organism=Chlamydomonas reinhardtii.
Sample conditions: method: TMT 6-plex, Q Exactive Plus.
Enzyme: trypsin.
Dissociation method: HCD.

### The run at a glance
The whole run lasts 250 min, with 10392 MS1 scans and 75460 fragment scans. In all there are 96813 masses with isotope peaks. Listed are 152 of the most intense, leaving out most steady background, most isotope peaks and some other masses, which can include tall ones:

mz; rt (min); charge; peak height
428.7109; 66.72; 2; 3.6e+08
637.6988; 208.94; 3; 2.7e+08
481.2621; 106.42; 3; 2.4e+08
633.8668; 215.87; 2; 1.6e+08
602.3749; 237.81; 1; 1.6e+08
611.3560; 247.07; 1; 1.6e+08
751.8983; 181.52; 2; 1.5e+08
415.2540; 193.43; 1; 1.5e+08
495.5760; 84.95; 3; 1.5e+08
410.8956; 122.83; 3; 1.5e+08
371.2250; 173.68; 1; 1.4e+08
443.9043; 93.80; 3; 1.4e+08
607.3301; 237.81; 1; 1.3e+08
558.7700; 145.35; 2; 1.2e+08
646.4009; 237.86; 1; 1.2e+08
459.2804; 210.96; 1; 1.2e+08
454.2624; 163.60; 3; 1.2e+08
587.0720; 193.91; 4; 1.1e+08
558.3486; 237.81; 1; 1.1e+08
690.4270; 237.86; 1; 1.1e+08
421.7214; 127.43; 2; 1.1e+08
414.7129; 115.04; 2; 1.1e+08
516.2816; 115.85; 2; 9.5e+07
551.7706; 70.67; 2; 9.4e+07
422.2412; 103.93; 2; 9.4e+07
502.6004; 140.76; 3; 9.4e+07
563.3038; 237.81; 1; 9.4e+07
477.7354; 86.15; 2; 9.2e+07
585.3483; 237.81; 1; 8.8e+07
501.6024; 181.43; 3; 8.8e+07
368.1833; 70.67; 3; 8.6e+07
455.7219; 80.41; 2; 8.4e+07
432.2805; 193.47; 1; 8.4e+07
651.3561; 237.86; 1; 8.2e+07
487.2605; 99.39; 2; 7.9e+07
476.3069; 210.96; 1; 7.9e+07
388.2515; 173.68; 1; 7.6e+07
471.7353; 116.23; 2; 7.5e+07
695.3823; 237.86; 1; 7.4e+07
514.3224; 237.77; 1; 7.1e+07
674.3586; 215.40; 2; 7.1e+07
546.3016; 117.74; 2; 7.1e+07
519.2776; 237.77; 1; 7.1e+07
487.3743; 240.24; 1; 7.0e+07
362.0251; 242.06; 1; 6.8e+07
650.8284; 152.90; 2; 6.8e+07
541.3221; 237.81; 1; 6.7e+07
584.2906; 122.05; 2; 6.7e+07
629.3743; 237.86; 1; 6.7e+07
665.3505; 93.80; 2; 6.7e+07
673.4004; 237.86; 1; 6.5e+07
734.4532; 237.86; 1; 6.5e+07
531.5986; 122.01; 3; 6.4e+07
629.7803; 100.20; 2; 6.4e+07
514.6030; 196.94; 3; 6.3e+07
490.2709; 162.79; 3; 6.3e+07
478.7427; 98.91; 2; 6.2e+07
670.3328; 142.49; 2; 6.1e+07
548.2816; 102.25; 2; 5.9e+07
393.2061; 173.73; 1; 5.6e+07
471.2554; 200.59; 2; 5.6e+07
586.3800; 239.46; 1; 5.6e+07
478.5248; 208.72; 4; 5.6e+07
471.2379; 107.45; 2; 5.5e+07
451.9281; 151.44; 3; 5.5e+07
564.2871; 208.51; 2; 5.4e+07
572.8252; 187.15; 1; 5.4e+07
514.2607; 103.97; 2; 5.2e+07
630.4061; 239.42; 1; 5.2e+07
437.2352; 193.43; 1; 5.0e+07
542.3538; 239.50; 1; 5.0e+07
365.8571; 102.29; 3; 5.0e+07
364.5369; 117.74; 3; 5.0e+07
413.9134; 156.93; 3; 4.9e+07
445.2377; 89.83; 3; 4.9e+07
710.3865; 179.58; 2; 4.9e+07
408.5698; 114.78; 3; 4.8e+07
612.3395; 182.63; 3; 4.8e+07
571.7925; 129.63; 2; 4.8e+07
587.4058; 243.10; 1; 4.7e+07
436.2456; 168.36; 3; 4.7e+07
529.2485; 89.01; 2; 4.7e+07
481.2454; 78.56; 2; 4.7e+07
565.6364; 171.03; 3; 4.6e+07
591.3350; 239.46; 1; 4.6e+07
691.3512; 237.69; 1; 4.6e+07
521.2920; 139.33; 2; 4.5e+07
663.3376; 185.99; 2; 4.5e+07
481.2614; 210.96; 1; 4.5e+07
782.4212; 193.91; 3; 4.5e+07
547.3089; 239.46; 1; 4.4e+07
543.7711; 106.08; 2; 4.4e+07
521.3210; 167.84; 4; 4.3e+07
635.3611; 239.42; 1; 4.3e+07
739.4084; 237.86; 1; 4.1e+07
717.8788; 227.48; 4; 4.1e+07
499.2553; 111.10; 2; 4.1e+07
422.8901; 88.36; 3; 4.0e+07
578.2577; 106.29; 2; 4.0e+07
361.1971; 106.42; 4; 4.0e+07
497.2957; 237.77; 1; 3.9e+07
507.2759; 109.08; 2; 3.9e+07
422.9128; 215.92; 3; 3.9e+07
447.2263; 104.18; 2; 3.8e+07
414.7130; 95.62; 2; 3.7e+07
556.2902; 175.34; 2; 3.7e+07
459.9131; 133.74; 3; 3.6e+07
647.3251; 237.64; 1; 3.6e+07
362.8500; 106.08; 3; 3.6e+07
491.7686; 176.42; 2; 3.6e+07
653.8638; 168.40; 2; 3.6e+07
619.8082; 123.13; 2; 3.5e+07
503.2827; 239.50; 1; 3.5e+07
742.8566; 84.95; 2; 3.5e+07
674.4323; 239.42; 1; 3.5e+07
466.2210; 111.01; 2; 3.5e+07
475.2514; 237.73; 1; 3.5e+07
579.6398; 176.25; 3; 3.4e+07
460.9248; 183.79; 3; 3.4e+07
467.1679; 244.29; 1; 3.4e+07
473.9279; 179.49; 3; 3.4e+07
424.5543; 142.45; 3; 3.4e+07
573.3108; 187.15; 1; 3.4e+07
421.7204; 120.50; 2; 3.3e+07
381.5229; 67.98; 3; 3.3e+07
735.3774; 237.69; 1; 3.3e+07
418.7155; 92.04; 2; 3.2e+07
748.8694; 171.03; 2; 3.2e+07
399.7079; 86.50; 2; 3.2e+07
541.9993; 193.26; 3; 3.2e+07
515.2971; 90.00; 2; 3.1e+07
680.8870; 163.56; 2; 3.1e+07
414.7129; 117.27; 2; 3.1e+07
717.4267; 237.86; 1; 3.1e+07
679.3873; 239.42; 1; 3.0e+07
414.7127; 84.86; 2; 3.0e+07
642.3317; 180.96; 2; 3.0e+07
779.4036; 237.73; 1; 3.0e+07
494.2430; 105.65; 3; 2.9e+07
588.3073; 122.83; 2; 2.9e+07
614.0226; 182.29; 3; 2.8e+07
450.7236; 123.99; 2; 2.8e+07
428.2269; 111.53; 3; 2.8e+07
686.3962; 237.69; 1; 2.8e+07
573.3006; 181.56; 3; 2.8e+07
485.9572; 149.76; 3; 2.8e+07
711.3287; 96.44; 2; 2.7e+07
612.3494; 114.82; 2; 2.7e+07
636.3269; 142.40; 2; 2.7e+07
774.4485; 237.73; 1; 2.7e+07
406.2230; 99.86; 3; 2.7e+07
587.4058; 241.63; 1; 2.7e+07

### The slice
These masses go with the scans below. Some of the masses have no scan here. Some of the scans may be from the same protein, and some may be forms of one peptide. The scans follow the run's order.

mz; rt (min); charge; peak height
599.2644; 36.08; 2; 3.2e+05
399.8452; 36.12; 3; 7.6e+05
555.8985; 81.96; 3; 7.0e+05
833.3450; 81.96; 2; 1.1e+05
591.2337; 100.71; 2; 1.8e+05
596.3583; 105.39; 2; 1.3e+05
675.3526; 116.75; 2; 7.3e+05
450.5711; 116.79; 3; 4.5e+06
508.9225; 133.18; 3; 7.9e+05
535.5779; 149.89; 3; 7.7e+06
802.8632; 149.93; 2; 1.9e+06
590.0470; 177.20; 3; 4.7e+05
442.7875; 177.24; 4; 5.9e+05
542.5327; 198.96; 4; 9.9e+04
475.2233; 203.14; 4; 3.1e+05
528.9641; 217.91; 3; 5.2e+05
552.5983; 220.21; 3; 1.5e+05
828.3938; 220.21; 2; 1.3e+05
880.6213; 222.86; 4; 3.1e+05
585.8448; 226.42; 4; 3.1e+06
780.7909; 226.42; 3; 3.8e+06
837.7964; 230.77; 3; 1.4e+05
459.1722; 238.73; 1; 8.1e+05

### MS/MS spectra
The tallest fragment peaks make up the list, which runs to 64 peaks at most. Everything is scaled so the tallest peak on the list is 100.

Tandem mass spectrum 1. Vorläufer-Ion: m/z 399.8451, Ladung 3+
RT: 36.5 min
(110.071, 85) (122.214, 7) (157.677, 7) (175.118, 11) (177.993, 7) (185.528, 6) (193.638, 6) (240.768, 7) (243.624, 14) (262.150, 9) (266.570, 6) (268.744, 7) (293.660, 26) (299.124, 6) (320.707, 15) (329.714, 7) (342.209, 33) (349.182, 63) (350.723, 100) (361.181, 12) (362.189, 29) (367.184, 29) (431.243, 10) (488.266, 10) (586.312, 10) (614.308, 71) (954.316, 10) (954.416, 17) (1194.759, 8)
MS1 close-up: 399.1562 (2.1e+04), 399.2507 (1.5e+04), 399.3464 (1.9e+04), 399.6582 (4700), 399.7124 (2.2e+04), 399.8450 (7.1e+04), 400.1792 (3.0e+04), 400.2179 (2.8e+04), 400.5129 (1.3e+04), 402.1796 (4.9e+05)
What it could be:
  (+229.16)-SGGGS(+79.97)GHSSR (98%)
From: EF-hand domain-containing protein (CHLRE_01g040850v5, A0A2K3E7D7)
Identified fragments: [(110.071, "Imm-H"), (175.118, "y1+"), (243.624, "y4++"), (262.150, "y2+"), (349.182, "y3+"), (367.184, "p-H3PO4+++"), (431.243, "b3+"), (488.266, "b4+"), (614.308, "b6-H3PO4+")]

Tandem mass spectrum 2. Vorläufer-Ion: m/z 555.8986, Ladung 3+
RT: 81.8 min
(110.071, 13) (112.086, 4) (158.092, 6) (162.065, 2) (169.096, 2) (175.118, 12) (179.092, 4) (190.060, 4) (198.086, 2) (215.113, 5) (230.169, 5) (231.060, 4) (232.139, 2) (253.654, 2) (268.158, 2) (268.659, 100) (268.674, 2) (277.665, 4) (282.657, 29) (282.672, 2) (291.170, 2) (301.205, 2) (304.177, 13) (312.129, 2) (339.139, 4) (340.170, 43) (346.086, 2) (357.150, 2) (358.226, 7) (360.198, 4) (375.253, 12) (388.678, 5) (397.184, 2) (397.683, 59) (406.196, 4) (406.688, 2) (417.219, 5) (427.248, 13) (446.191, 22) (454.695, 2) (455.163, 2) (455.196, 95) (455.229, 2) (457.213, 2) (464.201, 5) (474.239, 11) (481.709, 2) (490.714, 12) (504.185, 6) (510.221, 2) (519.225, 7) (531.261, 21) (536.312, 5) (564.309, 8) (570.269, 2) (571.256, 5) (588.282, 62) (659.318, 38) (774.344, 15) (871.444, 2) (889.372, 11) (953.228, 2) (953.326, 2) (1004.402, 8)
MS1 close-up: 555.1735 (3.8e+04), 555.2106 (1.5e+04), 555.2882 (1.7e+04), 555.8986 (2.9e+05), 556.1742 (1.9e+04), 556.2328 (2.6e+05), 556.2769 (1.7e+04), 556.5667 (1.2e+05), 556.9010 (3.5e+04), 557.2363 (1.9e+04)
What it could be:
  (+229.16)-AGS(+79.97)HDDDAGGGGGAGR (99%)
From: Uncharacterized protein (CHLRE_10g430700v5, A0A2K3D9U8)
Identified fragments: [(110.071, "Imm-H"), (112.086, "Imm-R-NH3"), (158.092, "y1-NH3+"), (175.118, "y1+"), (215.113, "y2-NH3+"), (230.169, "intact tag"), (231.060, "int(DD)"), (232.139, "y2+"), (282.657, "b4-H3PO4++"), (301.205, "b1+"), (340.170, "b5-H3PO4++"), (346.086, "int(DDD)"), (358.226, "b2+"), (360.198, "y4+"), (397.683, "b6-H3PO4++"), (417.219, "y5+"), (427.248, "b3-H3PO4+"), (455.196, "b7-H3PO4++"), (457.213, "y6-NH3+"), (474.239, "y6+"), (490.714, "b8-H3PO4++"), (504.185, "b7++"), (519.225, "b9-H3PO4++"), (531.261, "y7+"), (564.309, "b4-H3PO4+"), (571.256, "y8-NH3+"), (588.282, "y8+"), (659.318, "y9+"), (774.344, "y10+"), (889.372, "y11+"), (1004.402, "y12+")]

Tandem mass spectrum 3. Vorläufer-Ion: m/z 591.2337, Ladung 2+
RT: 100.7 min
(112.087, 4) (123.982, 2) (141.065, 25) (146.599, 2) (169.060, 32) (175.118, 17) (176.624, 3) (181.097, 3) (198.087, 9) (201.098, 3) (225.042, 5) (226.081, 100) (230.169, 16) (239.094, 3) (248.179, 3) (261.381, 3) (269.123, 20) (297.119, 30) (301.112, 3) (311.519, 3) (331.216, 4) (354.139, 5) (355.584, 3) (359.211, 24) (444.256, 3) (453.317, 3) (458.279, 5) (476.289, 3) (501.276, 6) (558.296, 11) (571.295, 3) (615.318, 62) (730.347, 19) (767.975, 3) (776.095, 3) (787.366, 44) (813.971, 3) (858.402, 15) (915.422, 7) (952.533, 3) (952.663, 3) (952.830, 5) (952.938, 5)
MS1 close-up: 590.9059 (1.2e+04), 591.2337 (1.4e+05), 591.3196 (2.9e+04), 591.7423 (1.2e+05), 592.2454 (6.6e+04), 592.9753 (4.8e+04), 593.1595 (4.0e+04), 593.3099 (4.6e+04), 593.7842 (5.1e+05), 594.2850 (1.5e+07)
What it could be:
  (+42.01)-S(+79.97)GGAGDGGGPTAR (99%)
From: Uncharacterized protein (CHLRE_10g430700v5, A0A2K3D9U8)
Identified fragments: [(112.087, "Imm-R-NH3"), (169.060, "b2-H3PO4+"), (175.118, "y1+"), (226.081, "b3-H3PO4+"), (269.123, "int(GGGP)"), (297.119, "b4-H3PO4+"), (301.112, "int(GAGD)"), (354.139, "b5-H3PO4+"), (444.256, "y4+"), (501.276, "y5+"), (558.296, "y6+"), (615.318, "y7+"), (730.347, "y8+"), (787.366, "y9+"), (858.402, "y10+"), (915.422, "y11+")]

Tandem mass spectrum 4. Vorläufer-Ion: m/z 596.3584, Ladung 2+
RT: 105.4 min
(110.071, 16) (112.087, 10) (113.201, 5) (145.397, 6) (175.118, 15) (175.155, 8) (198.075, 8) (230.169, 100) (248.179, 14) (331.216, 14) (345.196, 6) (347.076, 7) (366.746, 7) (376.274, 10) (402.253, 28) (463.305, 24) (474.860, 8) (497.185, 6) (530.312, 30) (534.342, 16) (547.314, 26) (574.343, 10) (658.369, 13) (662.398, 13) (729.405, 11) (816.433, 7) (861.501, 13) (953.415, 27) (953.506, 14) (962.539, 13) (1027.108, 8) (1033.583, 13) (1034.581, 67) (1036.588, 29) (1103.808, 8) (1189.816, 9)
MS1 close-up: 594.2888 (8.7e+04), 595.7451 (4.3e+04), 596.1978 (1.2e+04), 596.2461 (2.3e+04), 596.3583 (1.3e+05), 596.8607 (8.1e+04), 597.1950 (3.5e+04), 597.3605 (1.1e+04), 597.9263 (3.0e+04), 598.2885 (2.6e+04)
What it could be:
  (+229.16)-TAQQASK(+229.16) (99%)
From: Cilia- and flagella-associated protein 45 (CFAP45, A8I9E8)
Identified fragments: [(230.169, "intact tag"), (331.216, "b1+"), (376.274, "y1+"), (402.253, "b2+"), (463.305, "y2+"), (530.312, "b3+"), (534.342, "y3+"), (658.369, "b4+"), (662.398, "y4+"), (729.405, "b5+"), (816.433, "b6+"), (861.501, "y6+")]

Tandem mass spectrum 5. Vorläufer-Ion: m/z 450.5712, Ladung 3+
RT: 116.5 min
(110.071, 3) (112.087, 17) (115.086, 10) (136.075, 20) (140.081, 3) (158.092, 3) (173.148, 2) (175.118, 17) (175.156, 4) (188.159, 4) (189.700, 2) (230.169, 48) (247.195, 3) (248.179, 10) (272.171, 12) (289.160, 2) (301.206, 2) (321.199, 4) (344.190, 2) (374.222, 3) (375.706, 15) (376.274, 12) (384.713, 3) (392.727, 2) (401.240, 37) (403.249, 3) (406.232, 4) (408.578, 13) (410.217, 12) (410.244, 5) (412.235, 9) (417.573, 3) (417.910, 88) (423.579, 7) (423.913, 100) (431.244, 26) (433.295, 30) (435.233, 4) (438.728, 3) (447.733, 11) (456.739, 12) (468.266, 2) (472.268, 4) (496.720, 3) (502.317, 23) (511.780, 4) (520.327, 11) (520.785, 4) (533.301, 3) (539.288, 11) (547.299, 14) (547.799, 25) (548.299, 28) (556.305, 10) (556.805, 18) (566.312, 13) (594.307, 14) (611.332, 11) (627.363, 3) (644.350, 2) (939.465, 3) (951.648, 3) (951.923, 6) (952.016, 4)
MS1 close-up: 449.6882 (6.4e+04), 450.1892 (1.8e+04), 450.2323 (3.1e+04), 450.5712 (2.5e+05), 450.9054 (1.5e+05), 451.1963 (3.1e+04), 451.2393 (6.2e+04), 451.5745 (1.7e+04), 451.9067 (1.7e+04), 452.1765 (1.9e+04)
What it could be:
  (+229.16)-SGGYRS(+79.97)GK(+229.16) (99%)
From: Cilia- and flagella-associated protein 45 (CFAP45, A8I9E8)
Identified fragments: [(112.087, "Imm-R-NH3"), (136.075, "Imm-Y"), (230.169, "intact tag"), (374.222, "b2+"), (375.706, "b5++"), (376.274, "y1+"), (403.249, "a3+"), (410.217, "b6-H3PO4++"), (417.910, "p-H3PO4+++"), (431.244, "b3+"), (433.295, "y2+"), (438.728, "b7-H3PO4++"), (468.266, "y7-H3PO4++"), (502.317, "y3-H3PO4+"), (566.312, "a4+"), (594.307, "b4+")]

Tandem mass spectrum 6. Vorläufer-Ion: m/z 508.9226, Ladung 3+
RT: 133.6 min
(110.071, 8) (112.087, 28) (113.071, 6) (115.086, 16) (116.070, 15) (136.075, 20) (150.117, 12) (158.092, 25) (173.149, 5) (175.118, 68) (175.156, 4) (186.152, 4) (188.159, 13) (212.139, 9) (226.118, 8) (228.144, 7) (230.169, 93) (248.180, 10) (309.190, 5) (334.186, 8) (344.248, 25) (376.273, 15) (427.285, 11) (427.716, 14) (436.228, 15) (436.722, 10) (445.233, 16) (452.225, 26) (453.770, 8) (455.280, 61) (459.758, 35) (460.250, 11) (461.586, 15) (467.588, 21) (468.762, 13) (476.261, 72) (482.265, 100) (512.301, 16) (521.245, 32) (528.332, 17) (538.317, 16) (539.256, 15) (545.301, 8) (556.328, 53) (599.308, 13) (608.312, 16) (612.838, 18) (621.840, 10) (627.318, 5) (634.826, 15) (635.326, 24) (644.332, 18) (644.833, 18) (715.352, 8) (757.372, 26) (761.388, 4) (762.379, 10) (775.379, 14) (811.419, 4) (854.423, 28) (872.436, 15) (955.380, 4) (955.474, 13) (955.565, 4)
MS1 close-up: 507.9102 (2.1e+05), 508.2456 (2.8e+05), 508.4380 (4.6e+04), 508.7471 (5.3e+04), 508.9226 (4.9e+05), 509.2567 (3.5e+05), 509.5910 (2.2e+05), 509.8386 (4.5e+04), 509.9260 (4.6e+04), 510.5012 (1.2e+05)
What it could be:
  (+229.16)-PQT(+79.97)PPRSGGYR (50%)
  (+229.16)-PQTPPRS(+79.97)GGYR (45%)
From: Cilia- and flagella-associated protein 45 (CFAP45, A8I9E8)
Identified fragments, taking the likeliest candidate: [(112.087, "Imm-R-NH3"), (136.075, "Imm-Y"), (158.092, "y1-NH3+"), (175.118, "y1+"), (230.169, "intact tag"), (427.285, "a2+"), (436.228, "y8-H2O++"), (436.722, "y8-NH3++"), (445.233, "y8++"), (452.225, "y4+"), (455.280, "b2+"), (476.261, "p-H3PO4+++"), (521.245, "y5-H2O+"), (538.317, "b3-H3PO4+"), (539.256, "y5+"), (545.301, "b9-H3PO4++"), (775.379, "y7-NH3+"), (872.436, "y8-NH3+")]

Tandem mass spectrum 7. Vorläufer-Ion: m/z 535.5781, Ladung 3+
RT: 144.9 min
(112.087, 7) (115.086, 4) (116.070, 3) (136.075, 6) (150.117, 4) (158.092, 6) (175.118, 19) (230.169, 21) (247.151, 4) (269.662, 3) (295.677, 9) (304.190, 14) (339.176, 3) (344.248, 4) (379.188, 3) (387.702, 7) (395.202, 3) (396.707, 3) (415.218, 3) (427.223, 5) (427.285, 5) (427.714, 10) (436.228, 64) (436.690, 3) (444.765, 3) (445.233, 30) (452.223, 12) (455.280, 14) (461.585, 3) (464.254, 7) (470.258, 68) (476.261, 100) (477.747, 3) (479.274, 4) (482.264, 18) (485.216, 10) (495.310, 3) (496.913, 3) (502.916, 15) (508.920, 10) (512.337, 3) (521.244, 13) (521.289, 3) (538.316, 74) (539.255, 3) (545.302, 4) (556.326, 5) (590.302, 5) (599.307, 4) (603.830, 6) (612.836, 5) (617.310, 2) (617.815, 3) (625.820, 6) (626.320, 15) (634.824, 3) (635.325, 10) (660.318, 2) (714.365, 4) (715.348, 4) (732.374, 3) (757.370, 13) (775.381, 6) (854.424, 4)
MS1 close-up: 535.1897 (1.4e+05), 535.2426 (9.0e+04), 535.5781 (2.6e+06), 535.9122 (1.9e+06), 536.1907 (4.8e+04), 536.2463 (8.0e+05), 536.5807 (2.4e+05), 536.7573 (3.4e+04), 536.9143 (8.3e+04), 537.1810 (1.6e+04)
What it could be:
  (+229.16)-PQT(+79.97)PPRS(+79.97)GGYR (99%)
From: Cilia- and flagella-associated protein 45 (CFAP45, A8I9E8)
Identified fragments: [(112.087, "Imm-R-NH3"), (136.075, "Imm-Y"), (158.092, "y1-NH3+"), (175.118, "y1+"), (230.169, "intact tag"), (339.176, "y6-H3PO4++"), (387.702, "y7-H3PO4++"), (395.202, "y3+"), (427.285, "a2+"), (436.228, "y8-H3PO4++"), (436.690, "y7++"), (444.765, "b6-H3PO4++"), (452.223, "y4+"), (455.280, "b2+"), (485.216, "y8++"), (502.916, "p-H3PO4+++"), (521.244, "y5-H3PO4+"), (538.316, "b3-H3PO4+")]

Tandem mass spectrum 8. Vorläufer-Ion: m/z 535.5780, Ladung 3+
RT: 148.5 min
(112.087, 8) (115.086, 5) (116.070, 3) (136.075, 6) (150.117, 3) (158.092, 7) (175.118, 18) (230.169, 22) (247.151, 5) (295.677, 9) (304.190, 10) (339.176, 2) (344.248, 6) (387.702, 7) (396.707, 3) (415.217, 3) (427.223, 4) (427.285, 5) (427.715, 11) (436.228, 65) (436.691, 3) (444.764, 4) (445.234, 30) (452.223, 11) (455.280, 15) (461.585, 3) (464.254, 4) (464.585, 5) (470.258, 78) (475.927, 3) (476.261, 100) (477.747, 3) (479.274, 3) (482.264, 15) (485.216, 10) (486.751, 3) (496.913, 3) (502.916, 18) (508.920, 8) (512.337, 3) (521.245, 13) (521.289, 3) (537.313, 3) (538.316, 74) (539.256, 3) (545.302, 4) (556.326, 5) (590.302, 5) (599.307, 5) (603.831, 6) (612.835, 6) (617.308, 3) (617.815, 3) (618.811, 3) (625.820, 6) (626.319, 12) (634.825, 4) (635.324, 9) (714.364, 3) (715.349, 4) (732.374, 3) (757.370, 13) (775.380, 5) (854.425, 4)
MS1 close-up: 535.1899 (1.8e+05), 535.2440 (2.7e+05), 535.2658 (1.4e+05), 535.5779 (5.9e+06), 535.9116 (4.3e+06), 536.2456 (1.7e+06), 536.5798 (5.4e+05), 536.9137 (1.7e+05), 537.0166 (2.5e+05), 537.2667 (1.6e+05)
The same precursor as scan 7, but 4 min later. Shared peaks include that scan's b2+, y1+, y4+, y7++ and y8++.
What it could be:
  (+229.16)-PQT(+79.97)PPRS(+79.97)GGYR (99%)
From: Cilia- and flagella-associated protein 45 (CFAP45, A8I9E8)
Identified fragments: [(112.087, "Imm-R-NH3"), (136.075, "Imm-Y"), (158.092, "y1-NH3+"), (175.118, "y1+"), (230.169, "intact tag"), (339.176, "y6-H3PO4++"), (387.702, "y7-H3PO4++"), (427.285, "a2+"), (436.228, "y8-H3PO4++"), (436.691, "y7++"), (444.764, "b6-H3PO4++"), (452.223, "y4+"), (455.280, "b2+"), (485.216, "y8++"), (502.916, "p-H3PO4+++"), (521.245, "y5-H3PO4+"), (538.316, "b3-H3PO4+")]

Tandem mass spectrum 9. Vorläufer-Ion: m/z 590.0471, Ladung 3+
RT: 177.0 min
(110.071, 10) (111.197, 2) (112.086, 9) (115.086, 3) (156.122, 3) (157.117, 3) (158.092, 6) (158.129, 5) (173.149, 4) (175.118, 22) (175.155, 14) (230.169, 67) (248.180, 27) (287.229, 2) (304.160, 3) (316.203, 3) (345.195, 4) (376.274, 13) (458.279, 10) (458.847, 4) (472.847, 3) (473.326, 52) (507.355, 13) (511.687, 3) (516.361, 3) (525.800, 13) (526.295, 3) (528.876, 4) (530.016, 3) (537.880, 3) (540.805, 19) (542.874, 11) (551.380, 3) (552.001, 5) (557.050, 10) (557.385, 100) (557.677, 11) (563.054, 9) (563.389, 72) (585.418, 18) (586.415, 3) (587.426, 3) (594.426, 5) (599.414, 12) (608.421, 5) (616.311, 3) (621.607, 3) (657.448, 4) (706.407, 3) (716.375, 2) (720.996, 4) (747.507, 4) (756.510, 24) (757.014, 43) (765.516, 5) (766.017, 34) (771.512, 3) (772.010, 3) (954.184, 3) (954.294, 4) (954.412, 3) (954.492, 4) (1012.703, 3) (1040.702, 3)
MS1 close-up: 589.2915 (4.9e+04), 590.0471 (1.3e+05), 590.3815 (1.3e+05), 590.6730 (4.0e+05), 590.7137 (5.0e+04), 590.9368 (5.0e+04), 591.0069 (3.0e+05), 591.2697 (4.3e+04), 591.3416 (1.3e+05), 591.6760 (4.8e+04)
What it could be:
  (+229.16)-K(+229.16)K(+229.16)S(+79.97)AIPK(+229.16) (95%)
From: AAA+ ATPase domain-containing protein (CHLRE_16g685450v5, A0A2K3CUR8)
Identified fragments: [(230.169, "intact tag"), (376.274, "y1+"), (472.847, "b2++"), (473.326, "y2+"), (507.355, "b3-H3PO4++"), (542.874, "b4-H3PO4++"), (557.385, "p-H3PO4+++"), (586.415, "y3+"), (587.426, "b1+"), (599.414, "b5-H3PO4++"), (657.448, "y4+")]

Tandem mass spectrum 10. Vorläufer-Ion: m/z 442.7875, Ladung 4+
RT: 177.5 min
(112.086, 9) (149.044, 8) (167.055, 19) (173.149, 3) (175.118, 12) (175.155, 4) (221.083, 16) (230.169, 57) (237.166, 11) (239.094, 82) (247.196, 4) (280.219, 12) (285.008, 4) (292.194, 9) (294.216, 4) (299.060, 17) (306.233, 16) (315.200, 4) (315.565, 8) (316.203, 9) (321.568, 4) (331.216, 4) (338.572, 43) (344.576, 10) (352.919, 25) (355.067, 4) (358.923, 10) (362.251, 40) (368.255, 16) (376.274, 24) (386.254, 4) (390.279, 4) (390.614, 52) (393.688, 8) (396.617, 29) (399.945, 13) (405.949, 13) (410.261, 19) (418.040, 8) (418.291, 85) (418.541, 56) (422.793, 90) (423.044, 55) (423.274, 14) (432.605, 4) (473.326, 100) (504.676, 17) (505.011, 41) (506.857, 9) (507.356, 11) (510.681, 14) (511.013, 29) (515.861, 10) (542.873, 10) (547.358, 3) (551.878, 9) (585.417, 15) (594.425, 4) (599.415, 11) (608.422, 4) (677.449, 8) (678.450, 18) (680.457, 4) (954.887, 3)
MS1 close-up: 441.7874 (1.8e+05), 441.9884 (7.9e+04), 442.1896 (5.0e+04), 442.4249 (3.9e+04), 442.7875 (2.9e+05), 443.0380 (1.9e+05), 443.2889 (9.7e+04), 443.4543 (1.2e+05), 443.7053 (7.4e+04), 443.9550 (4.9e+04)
What it could be:
  (+229.16)-K(+229.16)K(+229.16)S(+79.97)AIPK(+229.16) (90%)
From: AAA+ ATPase domain-containing protein (CHLRE_16g685450v5, A0A2K3CUR8)
Identified fragments: [(230.169, "intact tag"), (237.166, "y2++"), (294.216, "b1++"), (315.565, "b2+++"), (376.274, "y1+"), (418.291, "p-H3PO4++++"), (418.541, "p-H3PO4++++ isotope"), (432.605, "b5+++"), (473.326, "y2+"), (507.356, "b3-H3PO4++"), (542.873, "b4-H3PO4++"), (599.415, "b5-H3PO4++")]

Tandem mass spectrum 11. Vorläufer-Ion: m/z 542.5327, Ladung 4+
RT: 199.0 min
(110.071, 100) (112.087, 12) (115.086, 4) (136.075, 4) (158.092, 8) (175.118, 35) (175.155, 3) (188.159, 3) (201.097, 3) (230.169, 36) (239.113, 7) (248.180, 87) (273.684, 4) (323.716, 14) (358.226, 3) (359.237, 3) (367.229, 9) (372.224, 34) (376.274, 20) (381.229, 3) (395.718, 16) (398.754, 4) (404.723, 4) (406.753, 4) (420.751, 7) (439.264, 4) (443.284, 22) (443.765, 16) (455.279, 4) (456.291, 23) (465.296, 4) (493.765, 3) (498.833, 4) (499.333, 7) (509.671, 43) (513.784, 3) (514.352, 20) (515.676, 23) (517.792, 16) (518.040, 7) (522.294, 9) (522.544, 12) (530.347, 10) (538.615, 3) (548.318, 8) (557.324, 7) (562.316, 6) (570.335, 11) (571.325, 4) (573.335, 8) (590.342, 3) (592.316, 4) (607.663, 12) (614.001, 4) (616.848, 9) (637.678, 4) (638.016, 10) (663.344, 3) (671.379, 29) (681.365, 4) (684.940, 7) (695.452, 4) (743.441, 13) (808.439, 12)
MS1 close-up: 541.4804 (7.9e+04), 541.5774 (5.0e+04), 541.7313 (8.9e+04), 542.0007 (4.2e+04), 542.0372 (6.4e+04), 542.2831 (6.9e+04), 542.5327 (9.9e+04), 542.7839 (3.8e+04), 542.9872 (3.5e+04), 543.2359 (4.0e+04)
What it could be: unknown

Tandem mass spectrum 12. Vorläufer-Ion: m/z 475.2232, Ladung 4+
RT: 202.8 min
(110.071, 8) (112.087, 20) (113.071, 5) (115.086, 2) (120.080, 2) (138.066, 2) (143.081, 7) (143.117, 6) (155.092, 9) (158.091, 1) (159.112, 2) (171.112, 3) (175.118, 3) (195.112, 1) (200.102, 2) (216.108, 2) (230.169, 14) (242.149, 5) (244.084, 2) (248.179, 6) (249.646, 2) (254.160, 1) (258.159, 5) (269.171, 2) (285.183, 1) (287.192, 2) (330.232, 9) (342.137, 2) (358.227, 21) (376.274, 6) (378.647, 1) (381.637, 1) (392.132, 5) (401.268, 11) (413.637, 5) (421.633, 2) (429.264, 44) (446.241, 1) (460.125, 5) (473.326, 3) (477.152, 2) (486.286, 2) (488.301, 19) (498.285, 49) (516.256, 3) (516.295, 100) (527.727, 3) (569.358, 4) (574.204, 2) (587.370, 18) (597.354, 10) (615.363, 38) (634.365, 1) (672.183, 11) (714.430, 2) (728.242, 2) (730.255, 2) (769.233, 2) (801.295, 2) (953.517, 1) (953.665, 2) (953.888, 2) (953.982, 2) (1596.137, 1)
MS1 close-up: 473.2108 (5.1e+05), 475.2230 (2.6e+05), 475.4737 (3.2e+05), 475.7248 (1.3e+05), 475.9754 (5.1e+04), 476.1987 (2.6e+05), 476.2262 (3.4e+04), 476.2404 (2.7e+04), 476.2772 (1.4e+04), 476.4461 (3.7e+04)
What it could be: unidentified

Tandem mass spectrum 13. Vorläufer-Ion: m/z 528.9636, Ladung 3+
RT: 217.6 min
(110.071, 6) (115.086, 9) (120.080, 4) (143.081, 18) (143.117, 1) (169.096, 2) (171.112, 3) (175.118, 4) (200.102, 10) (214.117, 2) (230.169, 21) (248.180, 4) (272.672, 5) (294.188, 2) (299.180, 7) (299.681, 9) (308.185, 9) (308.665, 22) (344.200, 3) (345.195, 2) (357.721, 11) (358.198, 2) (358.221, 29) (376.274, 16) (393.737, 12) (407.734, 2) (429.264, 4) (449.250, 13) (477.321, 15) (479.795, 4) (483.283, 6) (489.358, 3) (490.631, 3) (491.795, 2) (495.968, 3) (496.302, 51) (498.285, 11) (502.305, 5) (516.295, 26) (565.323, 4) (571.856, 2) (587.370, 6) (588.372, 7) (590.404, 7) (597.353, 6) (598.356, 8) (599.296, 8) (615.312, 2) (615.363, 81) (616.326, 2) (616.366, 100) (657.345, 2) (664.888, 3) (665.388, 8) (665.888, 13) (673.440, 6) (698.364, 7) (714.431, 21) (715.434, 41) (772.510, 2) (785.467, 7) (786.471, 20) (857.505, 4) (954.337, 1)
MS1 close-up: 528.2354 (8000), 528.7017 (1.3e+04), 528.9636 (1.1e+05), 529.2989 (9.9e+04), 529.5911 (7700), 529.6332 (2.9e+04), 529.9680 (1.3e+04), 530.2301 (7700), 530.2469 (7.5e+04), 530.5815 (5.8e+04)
What it could be:
  (+229.16)-DRDVVT(+79.97)LTK(+229.16) (99%)
From: Cilia- and flagella-associated protein 45 (CFAP45, A8I9E8)
Identified fragments: [(230.169, "intact tag"), (308.665, "b3++"), (345.195, "b1+"), (358.198, "b4++"), (376.274, "y1+"), (407.734, "b5++"), (449.250, "b6-H3PO4++"), (477.321, "y2+"), (483.283, "b2-H2O+"), (496.302, "p-H3PO4+++"), (571.856, "y8-H3PO4++"), (590.404, "y3+"), (599.296, "b3-NH3+"), (616.326, "b3+"), (673.440, "y4-H3PO4+"), (698.364, "b4-NH3+"), (772.510, "y5-H3PO4+")]

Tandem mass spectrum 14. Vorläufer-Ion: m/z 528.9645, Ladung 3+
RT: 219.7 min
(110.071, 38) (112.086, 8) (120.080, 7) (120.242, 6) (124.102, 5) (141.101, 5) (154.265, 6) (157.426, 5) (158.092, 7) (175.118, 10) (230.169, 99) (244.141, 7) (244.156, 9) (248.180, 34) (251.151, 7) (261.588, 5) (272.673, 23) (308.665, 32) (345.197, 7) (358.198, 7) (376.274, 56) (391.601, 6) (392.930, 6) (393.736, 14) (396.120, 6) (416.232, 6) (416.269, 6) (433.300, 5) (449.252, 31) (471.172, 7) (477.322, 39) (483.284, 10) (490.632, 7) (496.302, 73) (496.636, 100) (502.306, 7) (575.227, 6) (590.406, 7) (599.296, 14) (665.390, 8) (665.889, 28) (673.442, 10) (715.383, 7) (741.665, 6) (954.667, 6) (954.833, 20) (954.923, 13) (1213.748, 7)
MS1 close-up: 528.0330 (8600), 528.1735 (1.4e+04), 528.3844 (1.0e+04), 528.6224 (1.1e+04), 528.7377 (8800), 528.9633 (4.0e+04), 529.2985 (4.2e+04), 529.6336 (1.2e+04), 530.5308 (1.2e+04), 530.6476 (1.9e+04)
Same precursor as scan 13, but 2 min later. Shared peaks include that scan's b1+, b3++, b4++, y1+, y2+ and y3+.
What it could be:
  (+229.16)-DRDVVT(+79.97)LTK(+229.16) (99%)
From: Cilia- and flagella-associated protein 45 (CFAP45, A8I9E8)
Identified fragments: [(112.086, "Imm-R-NH3"), (230.169, "intact tag"), (251.151, "b2++"), (308.665, "b3++"), (345.197, "b1+"), (358.198, "b4++"), (376.274, "y1+"), (449.252, "b6-H3PO4++"), (477.322, "y2+"), (483.284, "b2-H2O+"), (496.302, "p-H3PO4+++"), (496.636, "p-H3PO4+++ isotope"), (590.406, "y3+"), (599.296, "b3-NH3+"), (673.442, "y4-H3PO4+"), (715.383, "b4+")]

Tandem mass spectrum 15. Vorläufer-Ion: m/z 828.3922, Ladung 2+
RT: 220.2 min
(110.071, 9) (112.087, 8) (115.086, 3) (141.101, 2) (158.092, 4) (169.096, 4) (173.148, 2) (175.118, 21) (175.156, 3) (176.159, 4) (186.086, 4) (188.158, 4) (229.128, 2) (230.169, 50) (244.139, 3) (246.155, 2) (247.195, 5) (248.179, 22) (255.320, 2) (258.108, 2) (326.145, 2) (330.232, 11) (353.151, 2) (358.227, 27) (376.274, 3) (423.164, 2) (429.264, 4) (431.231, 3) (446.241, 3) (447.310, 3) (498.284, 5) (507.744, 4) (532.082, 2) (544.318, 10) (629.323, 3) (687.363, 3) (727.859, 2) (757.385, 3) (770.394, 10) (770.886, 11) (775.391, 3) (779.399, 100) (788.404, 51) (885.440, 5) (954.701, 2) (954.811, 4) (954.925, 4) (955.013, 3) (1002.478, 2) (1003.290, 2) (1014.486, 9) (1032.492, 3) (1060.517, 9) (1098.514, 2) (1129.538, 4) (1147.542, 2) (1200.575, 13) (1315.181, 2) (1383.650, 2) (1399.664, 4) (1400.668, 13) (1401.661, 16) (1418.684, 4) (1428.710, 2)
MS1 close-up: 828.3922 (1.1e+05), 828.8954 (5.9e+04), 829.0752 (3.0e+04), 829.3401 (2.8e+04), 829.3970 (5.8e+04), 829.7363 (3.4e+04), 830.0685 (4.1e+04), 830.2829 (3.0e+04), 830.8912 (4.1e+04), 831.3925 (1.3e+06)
What it could be:
  (+229.16)-QAS(+79.97)MQQELANAR (99%)
From: Cilia- and flagella-associated protein 45 (CFAP45, A8I9E8)
Identified fragments: [(112.087, "Imm-R-NH3"), (158.092, "y1-NH3+"), (175.118, "y1+"), (186.086, "int(AN)"), (229.128, "y2-NH3+"), (230.169, "intact tag"), (246.155, "y2+"), (258.108, "int(QE)"), (330.232, "a1+"), (358.227, "b1+"), (429.264, "b2+"), (431.231, "y4+"), (498.284, "b3-H3PO4+"), (544.318, "y5+"), (629.323, "b4-H3PO4+"), (757.385, "b5-H3PO4+"), (779.399, "p-H3PO4++"), (885.440, "b6-H3PO4+"), (1014.486, "b7-H3PO4+"), (1060.517, "y9+"), (1129.538, "y10-H3PO4+"), (1200.575, "y11-H3PO4+")]

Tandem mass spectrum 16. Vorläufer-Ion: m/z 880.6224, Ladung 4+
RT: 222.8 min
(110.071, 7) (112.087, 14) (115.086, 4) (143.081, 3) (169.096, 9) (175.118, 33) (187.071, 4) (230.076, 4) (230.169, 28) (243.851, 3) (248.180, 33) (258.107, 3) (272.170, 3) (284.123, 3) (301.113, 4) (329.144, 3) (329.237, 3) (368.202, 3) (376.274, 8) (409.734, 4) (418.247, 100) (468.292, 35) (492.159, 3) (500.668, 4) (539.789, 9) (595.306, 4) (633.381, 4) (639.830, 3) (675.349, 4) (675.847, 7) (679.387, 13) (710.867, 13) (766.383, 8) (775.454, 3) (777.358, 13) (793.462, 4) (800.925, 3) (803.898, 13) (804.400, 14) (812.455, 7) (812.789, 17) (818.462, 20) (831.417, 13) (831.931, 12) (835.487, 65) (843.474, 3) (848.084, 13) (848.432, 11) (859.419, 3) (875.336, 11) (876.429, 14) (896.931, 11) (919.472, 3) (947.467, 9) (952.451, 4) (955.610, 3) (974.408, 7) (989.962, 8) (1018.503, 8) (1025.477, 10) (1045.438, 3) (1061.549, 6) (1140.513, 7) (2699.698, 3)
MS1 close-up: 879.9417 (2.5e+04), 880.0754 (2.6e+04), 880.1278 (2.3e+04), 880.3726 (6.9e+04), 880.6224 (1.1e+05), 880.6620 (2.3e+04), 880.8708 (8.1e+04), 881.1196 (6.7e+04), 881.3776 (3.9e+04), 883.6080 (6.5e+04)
What it could be: none found

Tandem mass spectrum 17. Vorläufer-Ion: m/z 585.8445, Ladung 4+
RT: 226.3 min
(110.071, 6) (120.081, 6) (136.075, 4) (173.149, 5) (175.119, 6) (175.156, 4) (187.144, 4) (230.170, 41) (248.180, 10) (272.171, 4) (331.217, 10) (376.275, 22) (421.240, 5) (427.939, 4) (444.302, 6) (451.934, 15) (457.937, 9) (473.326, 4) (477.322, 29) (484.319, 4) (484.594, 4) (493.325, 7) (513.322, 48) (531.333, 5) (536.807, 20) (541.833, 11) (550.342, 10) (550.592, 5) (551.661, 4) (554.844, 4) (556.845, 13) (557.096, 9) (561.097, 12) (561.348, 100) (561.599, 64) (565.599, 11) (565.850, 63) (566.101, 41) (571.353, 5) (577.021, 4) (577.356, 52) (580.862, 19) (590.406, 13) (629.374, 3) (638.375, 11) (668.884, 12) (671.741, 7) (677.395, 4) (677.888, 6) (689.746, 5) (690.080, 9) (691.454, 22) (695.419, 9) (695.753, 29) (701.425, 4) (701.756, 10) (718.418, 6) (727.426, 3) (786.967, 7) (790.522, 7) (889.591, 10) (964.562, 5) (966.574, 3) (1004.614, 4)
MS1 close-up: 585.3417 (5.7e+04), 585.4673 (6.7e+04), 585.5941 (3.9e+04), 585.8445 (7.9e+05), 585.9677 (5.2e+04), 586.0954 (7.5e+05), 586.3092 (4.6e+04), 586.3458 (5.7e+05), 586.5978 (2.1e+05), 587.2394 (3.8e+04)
Against scan 14, this peptide measures about 755.48 Da heavier. The peaks in common include that scan's y1+, y2+ and y3+.
What it could be:
  (+229.16)-TIS(+79.97)PK(+229.16)DRDVVTLTK(+229.16) (99%)
From: Cilia- and flagella-associated protein 45 (CFAP45, A8I9E8)
Identified fragments: [(230.170, "intact tag"), (331.217, "b1+"), (376.275, "y1+"), (444.302, "b2+"), (477.322, "y2+"), (484.319, "b5-H3PO4++"), (484.594, "b8+++"), (513.322, "b3-H3PO4+"), (541.833, "b6-H3PO4++"), (561.348, "p-H3PO4++++"), (561.599, "p-H3PO4++++ isotope"), (577.356, "y11+++"), (580.862, "y8++"), (590.406, "y3+"), (629.374, "y9-H2O++"), (638.375, "y9++"), (677.395, "b8-H3PO4++"), (691.454, "y4+"), (790.522, "y5+"), (889.591, "y6+"), (1004.614, "y7+")]

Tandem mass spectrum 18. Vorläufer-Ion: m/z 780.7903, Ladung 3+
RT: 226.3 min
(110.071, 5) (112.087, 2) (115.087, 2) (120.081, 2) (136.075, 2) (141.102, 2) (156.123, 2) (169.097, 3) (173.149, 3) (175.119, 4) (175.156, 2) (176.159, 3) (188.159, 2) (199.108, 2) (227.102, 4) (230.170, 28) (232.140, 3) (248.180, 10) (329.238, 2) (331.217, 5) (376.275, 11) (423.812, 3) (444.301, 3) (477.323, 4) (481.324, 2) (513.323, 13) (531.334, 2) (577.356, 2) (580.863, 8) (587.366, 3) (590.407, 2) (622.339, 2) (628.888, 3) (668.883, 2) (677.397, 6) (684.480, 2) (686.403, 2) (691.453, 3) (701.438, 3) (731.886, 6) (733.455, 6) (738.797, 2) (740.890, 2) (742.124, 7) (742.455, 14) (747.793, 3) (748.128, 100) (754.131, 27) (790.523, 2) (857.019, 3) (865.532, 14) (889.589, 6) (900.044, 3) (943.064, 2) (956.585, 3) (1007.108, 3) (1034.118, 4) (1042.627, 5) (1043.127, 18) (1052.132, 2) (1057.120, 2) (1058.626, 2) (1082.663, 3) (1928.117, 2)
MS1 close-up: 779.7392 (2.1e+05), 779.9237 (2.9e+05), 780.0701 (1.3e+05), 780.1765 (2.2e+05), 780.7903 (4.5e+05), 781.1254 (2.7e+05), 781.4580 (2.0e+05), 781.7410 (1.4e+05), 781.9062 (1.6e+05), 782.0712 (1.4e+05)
Same neutral mass as scan 17, in a different charge state and at about the same time. Shared peaks include scan 17's y1+, y2+, y3+, y4+, y5+, y6+, y8++ and y11+++.
What it could be:
  (+229.16)-TIS(+79.97)PK(+229.16)DRDVVTLTK(+229.16) (99%)
From: Cilia- and flagella-associated protein 45 (CFAP45, A8I9E8)
Identified fragments: [(112.087, "Imm-R-NH3"), (230.170, "intact tag"), (331.217, "b1+"), (376.275, "y1+"), (444.301, "b2+"), (477.323, "y2+"), (513.323, "b3-H3PO4+"), (577.356, "y11+++"), (580.863, "y8++"), (590.407, "y3+"), (677.397, "b8-H3PO4++"), (691.453, "y4+"), (748.128, "p-H3PO4+++"), (790.523, "y5+"), (857.019, "y11-NH3++"), (865.532, "y11++"), (889.589, "y6+"), (900.044, "y12-H3PO4++"), (956.585, "y13-H3PO4++"), (1082.663, "b6-H3PO4+")]

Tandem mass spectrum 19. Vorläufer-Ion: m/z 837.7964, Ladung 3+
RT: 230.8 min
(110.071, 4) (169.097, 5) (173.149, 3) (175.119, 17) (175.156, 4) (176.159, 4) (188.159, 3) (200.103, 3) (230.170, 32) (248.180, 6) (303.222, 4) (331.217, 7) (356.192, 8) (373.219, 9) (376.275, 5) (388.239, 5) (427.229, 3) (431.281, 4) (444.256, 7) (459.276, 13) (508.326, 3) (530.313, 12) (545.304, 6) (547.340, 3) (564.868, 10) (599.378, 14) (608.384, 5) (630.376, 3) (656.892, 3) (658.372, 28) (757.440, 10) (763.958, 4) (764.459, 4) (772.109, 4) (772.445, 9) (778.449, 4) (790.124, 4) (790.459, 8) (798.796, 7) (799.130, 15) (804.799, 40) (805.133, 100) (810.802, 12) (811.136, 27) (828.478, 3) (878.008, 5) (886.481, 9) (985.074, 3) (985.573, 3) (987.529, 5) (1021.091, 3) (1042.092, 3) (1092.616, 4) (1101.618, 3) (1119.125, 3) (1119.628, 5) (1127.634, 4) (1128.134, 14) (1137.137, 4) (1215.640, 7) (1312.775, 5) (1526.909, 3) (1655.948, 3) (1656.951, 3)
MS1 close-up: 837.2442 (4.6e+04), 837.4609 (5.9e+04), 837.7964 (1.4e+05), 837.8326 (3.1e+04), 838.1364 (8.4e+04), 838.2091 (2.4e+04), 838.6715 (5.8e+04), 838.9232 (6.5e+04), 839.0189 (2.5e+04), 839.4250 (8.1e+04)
What it could be:
  (+229.16)-TGAAQVETLDS(+79.97)LK(+229.16)LTAPTR selected as M+1 (99%)
From: Cilia- and flagella-associated protein 45 (CFAP45, A8I9E8)
Identified fragments: [(169.097, "int(AP)"), (175.119, "y1+"), (200.103, "int(AQ)"), (230.170, "intact tag"), (303.222, "a1+"), (331.217, "b1+"), (356.192, "y3-NH3+"), (373.219, "y3+"), (388.239, "b2+"), (427.229, "y4-NH3+"), (431.281, "a3+"), (444.256, "y4+"), (459.276, "b3+"), (508.326, "y7++"), (530.313, "b4+"), (545.304, "y5+"), (564.868, "y8++"), (599.378, "y9-H3PO4++"), (630.376, "a5+"), (656.892, "y10-H3PO4++"), (658.372, "b5+"), (757.440, "b6+"), (763.958, "y12-H3PO4++"), (764.459, "y12-H3PO4++ isotope"), (804.799, "p-H3PO4+++"), (805.133, "p-H3PO4+++ isotope"), (828.478, "y13-H3PO4++"), (878.008, "b13-H3PO4++"), (886.481, "b7+"), (985.074, "b15-H3PO4++"), (985.573, "b15-H3PO4++ isotope"), (987.529, "b8+"), (1215.640, "b10+"), (1312.775, "y10-H3PO4+"), (1526.909, "y12-H3PO4+"), (1655.948, "y13-H3PO4+"), (1656.951, "y13-H3PO4+ isotope")]

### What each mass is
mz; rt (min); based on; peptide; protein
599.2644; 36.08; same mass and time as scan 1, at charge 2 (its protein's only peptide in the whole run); (+229.16)-SGGGS(+79.97)GHSSR; EF-hand domain-containing protein (A0A2K3E7D7) (rests on one peptide)
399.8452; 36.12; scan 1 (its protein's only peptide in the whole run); (+229.16)-SGGGS(+79.97)GHSSR; EF-hand domain-containing protein (A0A2K3E7D7) (rests on one peptide)
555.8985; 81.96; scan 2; (+229.16)-AGS(+79.97)HDDDAGGGGGAGR; Uncharacterized protein (A0A2K3D9U8)
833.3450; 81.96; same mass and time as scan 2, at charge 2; (+229.16)-AGS(+79.97)HDDDAGGGGGAGR; Uncharacterized protein (A0A2K3D9U8)
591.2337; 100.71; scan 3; (+42.01)-S(+79.97)GGAGDGGGPTAR; Uncharacterized protein (A0A2K3D9U8)
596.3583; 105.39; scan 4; (+229.16)-TAQQASK(+229.16); CFAP45
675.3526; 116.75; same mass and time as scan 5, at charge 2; (+229.16)-SGGYRS(+79.97)GK(+229.16); CFAP45
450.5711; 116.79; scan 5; (+229.16)-SGGYRS(+79.97)GK(+229.16); CFAP45
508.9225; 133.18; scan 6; (+229.16)-PQT(+79.97)PPRSGGYR (site uncertain); CFAP45
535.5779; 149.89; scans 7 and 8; (+229.16)-PQT(+79.97)PPRS(+79.97)GGYR; CFAP45
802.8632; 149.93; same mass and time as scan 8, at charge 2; (+229.16)-PQT(+79.97)PPRS(+79.97)GGYR; CFAP45
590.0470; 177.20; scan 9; (+229.16)-K(+229.16)K(+229.16)S(+79.97)AIPK(+229.16); AAA+ ATPase domain-containing protein (A0A2K3CUR8)
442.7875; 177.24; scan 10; (+229.16)-K(+229.16)K(+229.16)S(+79.97)AIPK(+229.16); AAA+ ATPase domain-containing protein (A0A2K3CUR8)
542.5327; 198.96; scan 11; no label; -
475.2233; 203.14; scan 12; no label; -
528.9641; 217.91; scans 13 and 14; (+229.16)-DRDVVT(+79.97)LTK(+229.16); CFAP45
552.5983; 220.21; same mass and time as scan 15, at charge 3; (+229.16)-QAS(+79.97)MQQELANAR; CFAP45
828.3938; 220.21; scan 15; (+229.16)-QAS(+79.97)MQQELANAR; CFAP45
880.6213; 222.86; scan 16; no label; -
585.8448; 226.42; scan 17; (+229.16)-TIS(+79.97)PK(+229.16)DRDVVTLTK(+229.16); CFAP45
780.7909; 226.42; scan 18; (+229.16)-TIS(+79.97)PK(+229.16)DRDVVTLTK(+229.16); CFAP45
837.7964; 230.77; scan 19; (+229.16)-TGAAQVETLDS(+79.97)LK(+229.16)LTAPTR selected as M+1; CFAP45
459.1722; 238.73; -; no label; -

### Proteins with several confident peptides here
- Scans 2 and 3: 2 peptides of Uncharacterized protein (CHLRE_10g430700v5, A0A2K3D9U8). These scans cover residues 2-14 and 2154-2169 of its 3085 residues.
- Scans 4, 5, 6, 7, 8, 13, 14, 15, 17, 18 and 19: 7 peptides of Cilia- and flagella-associated protein 45 (CFAP45, A8I9E8). These scans cover residues 2-15, 30-62 and 369-387 of its 501 residues.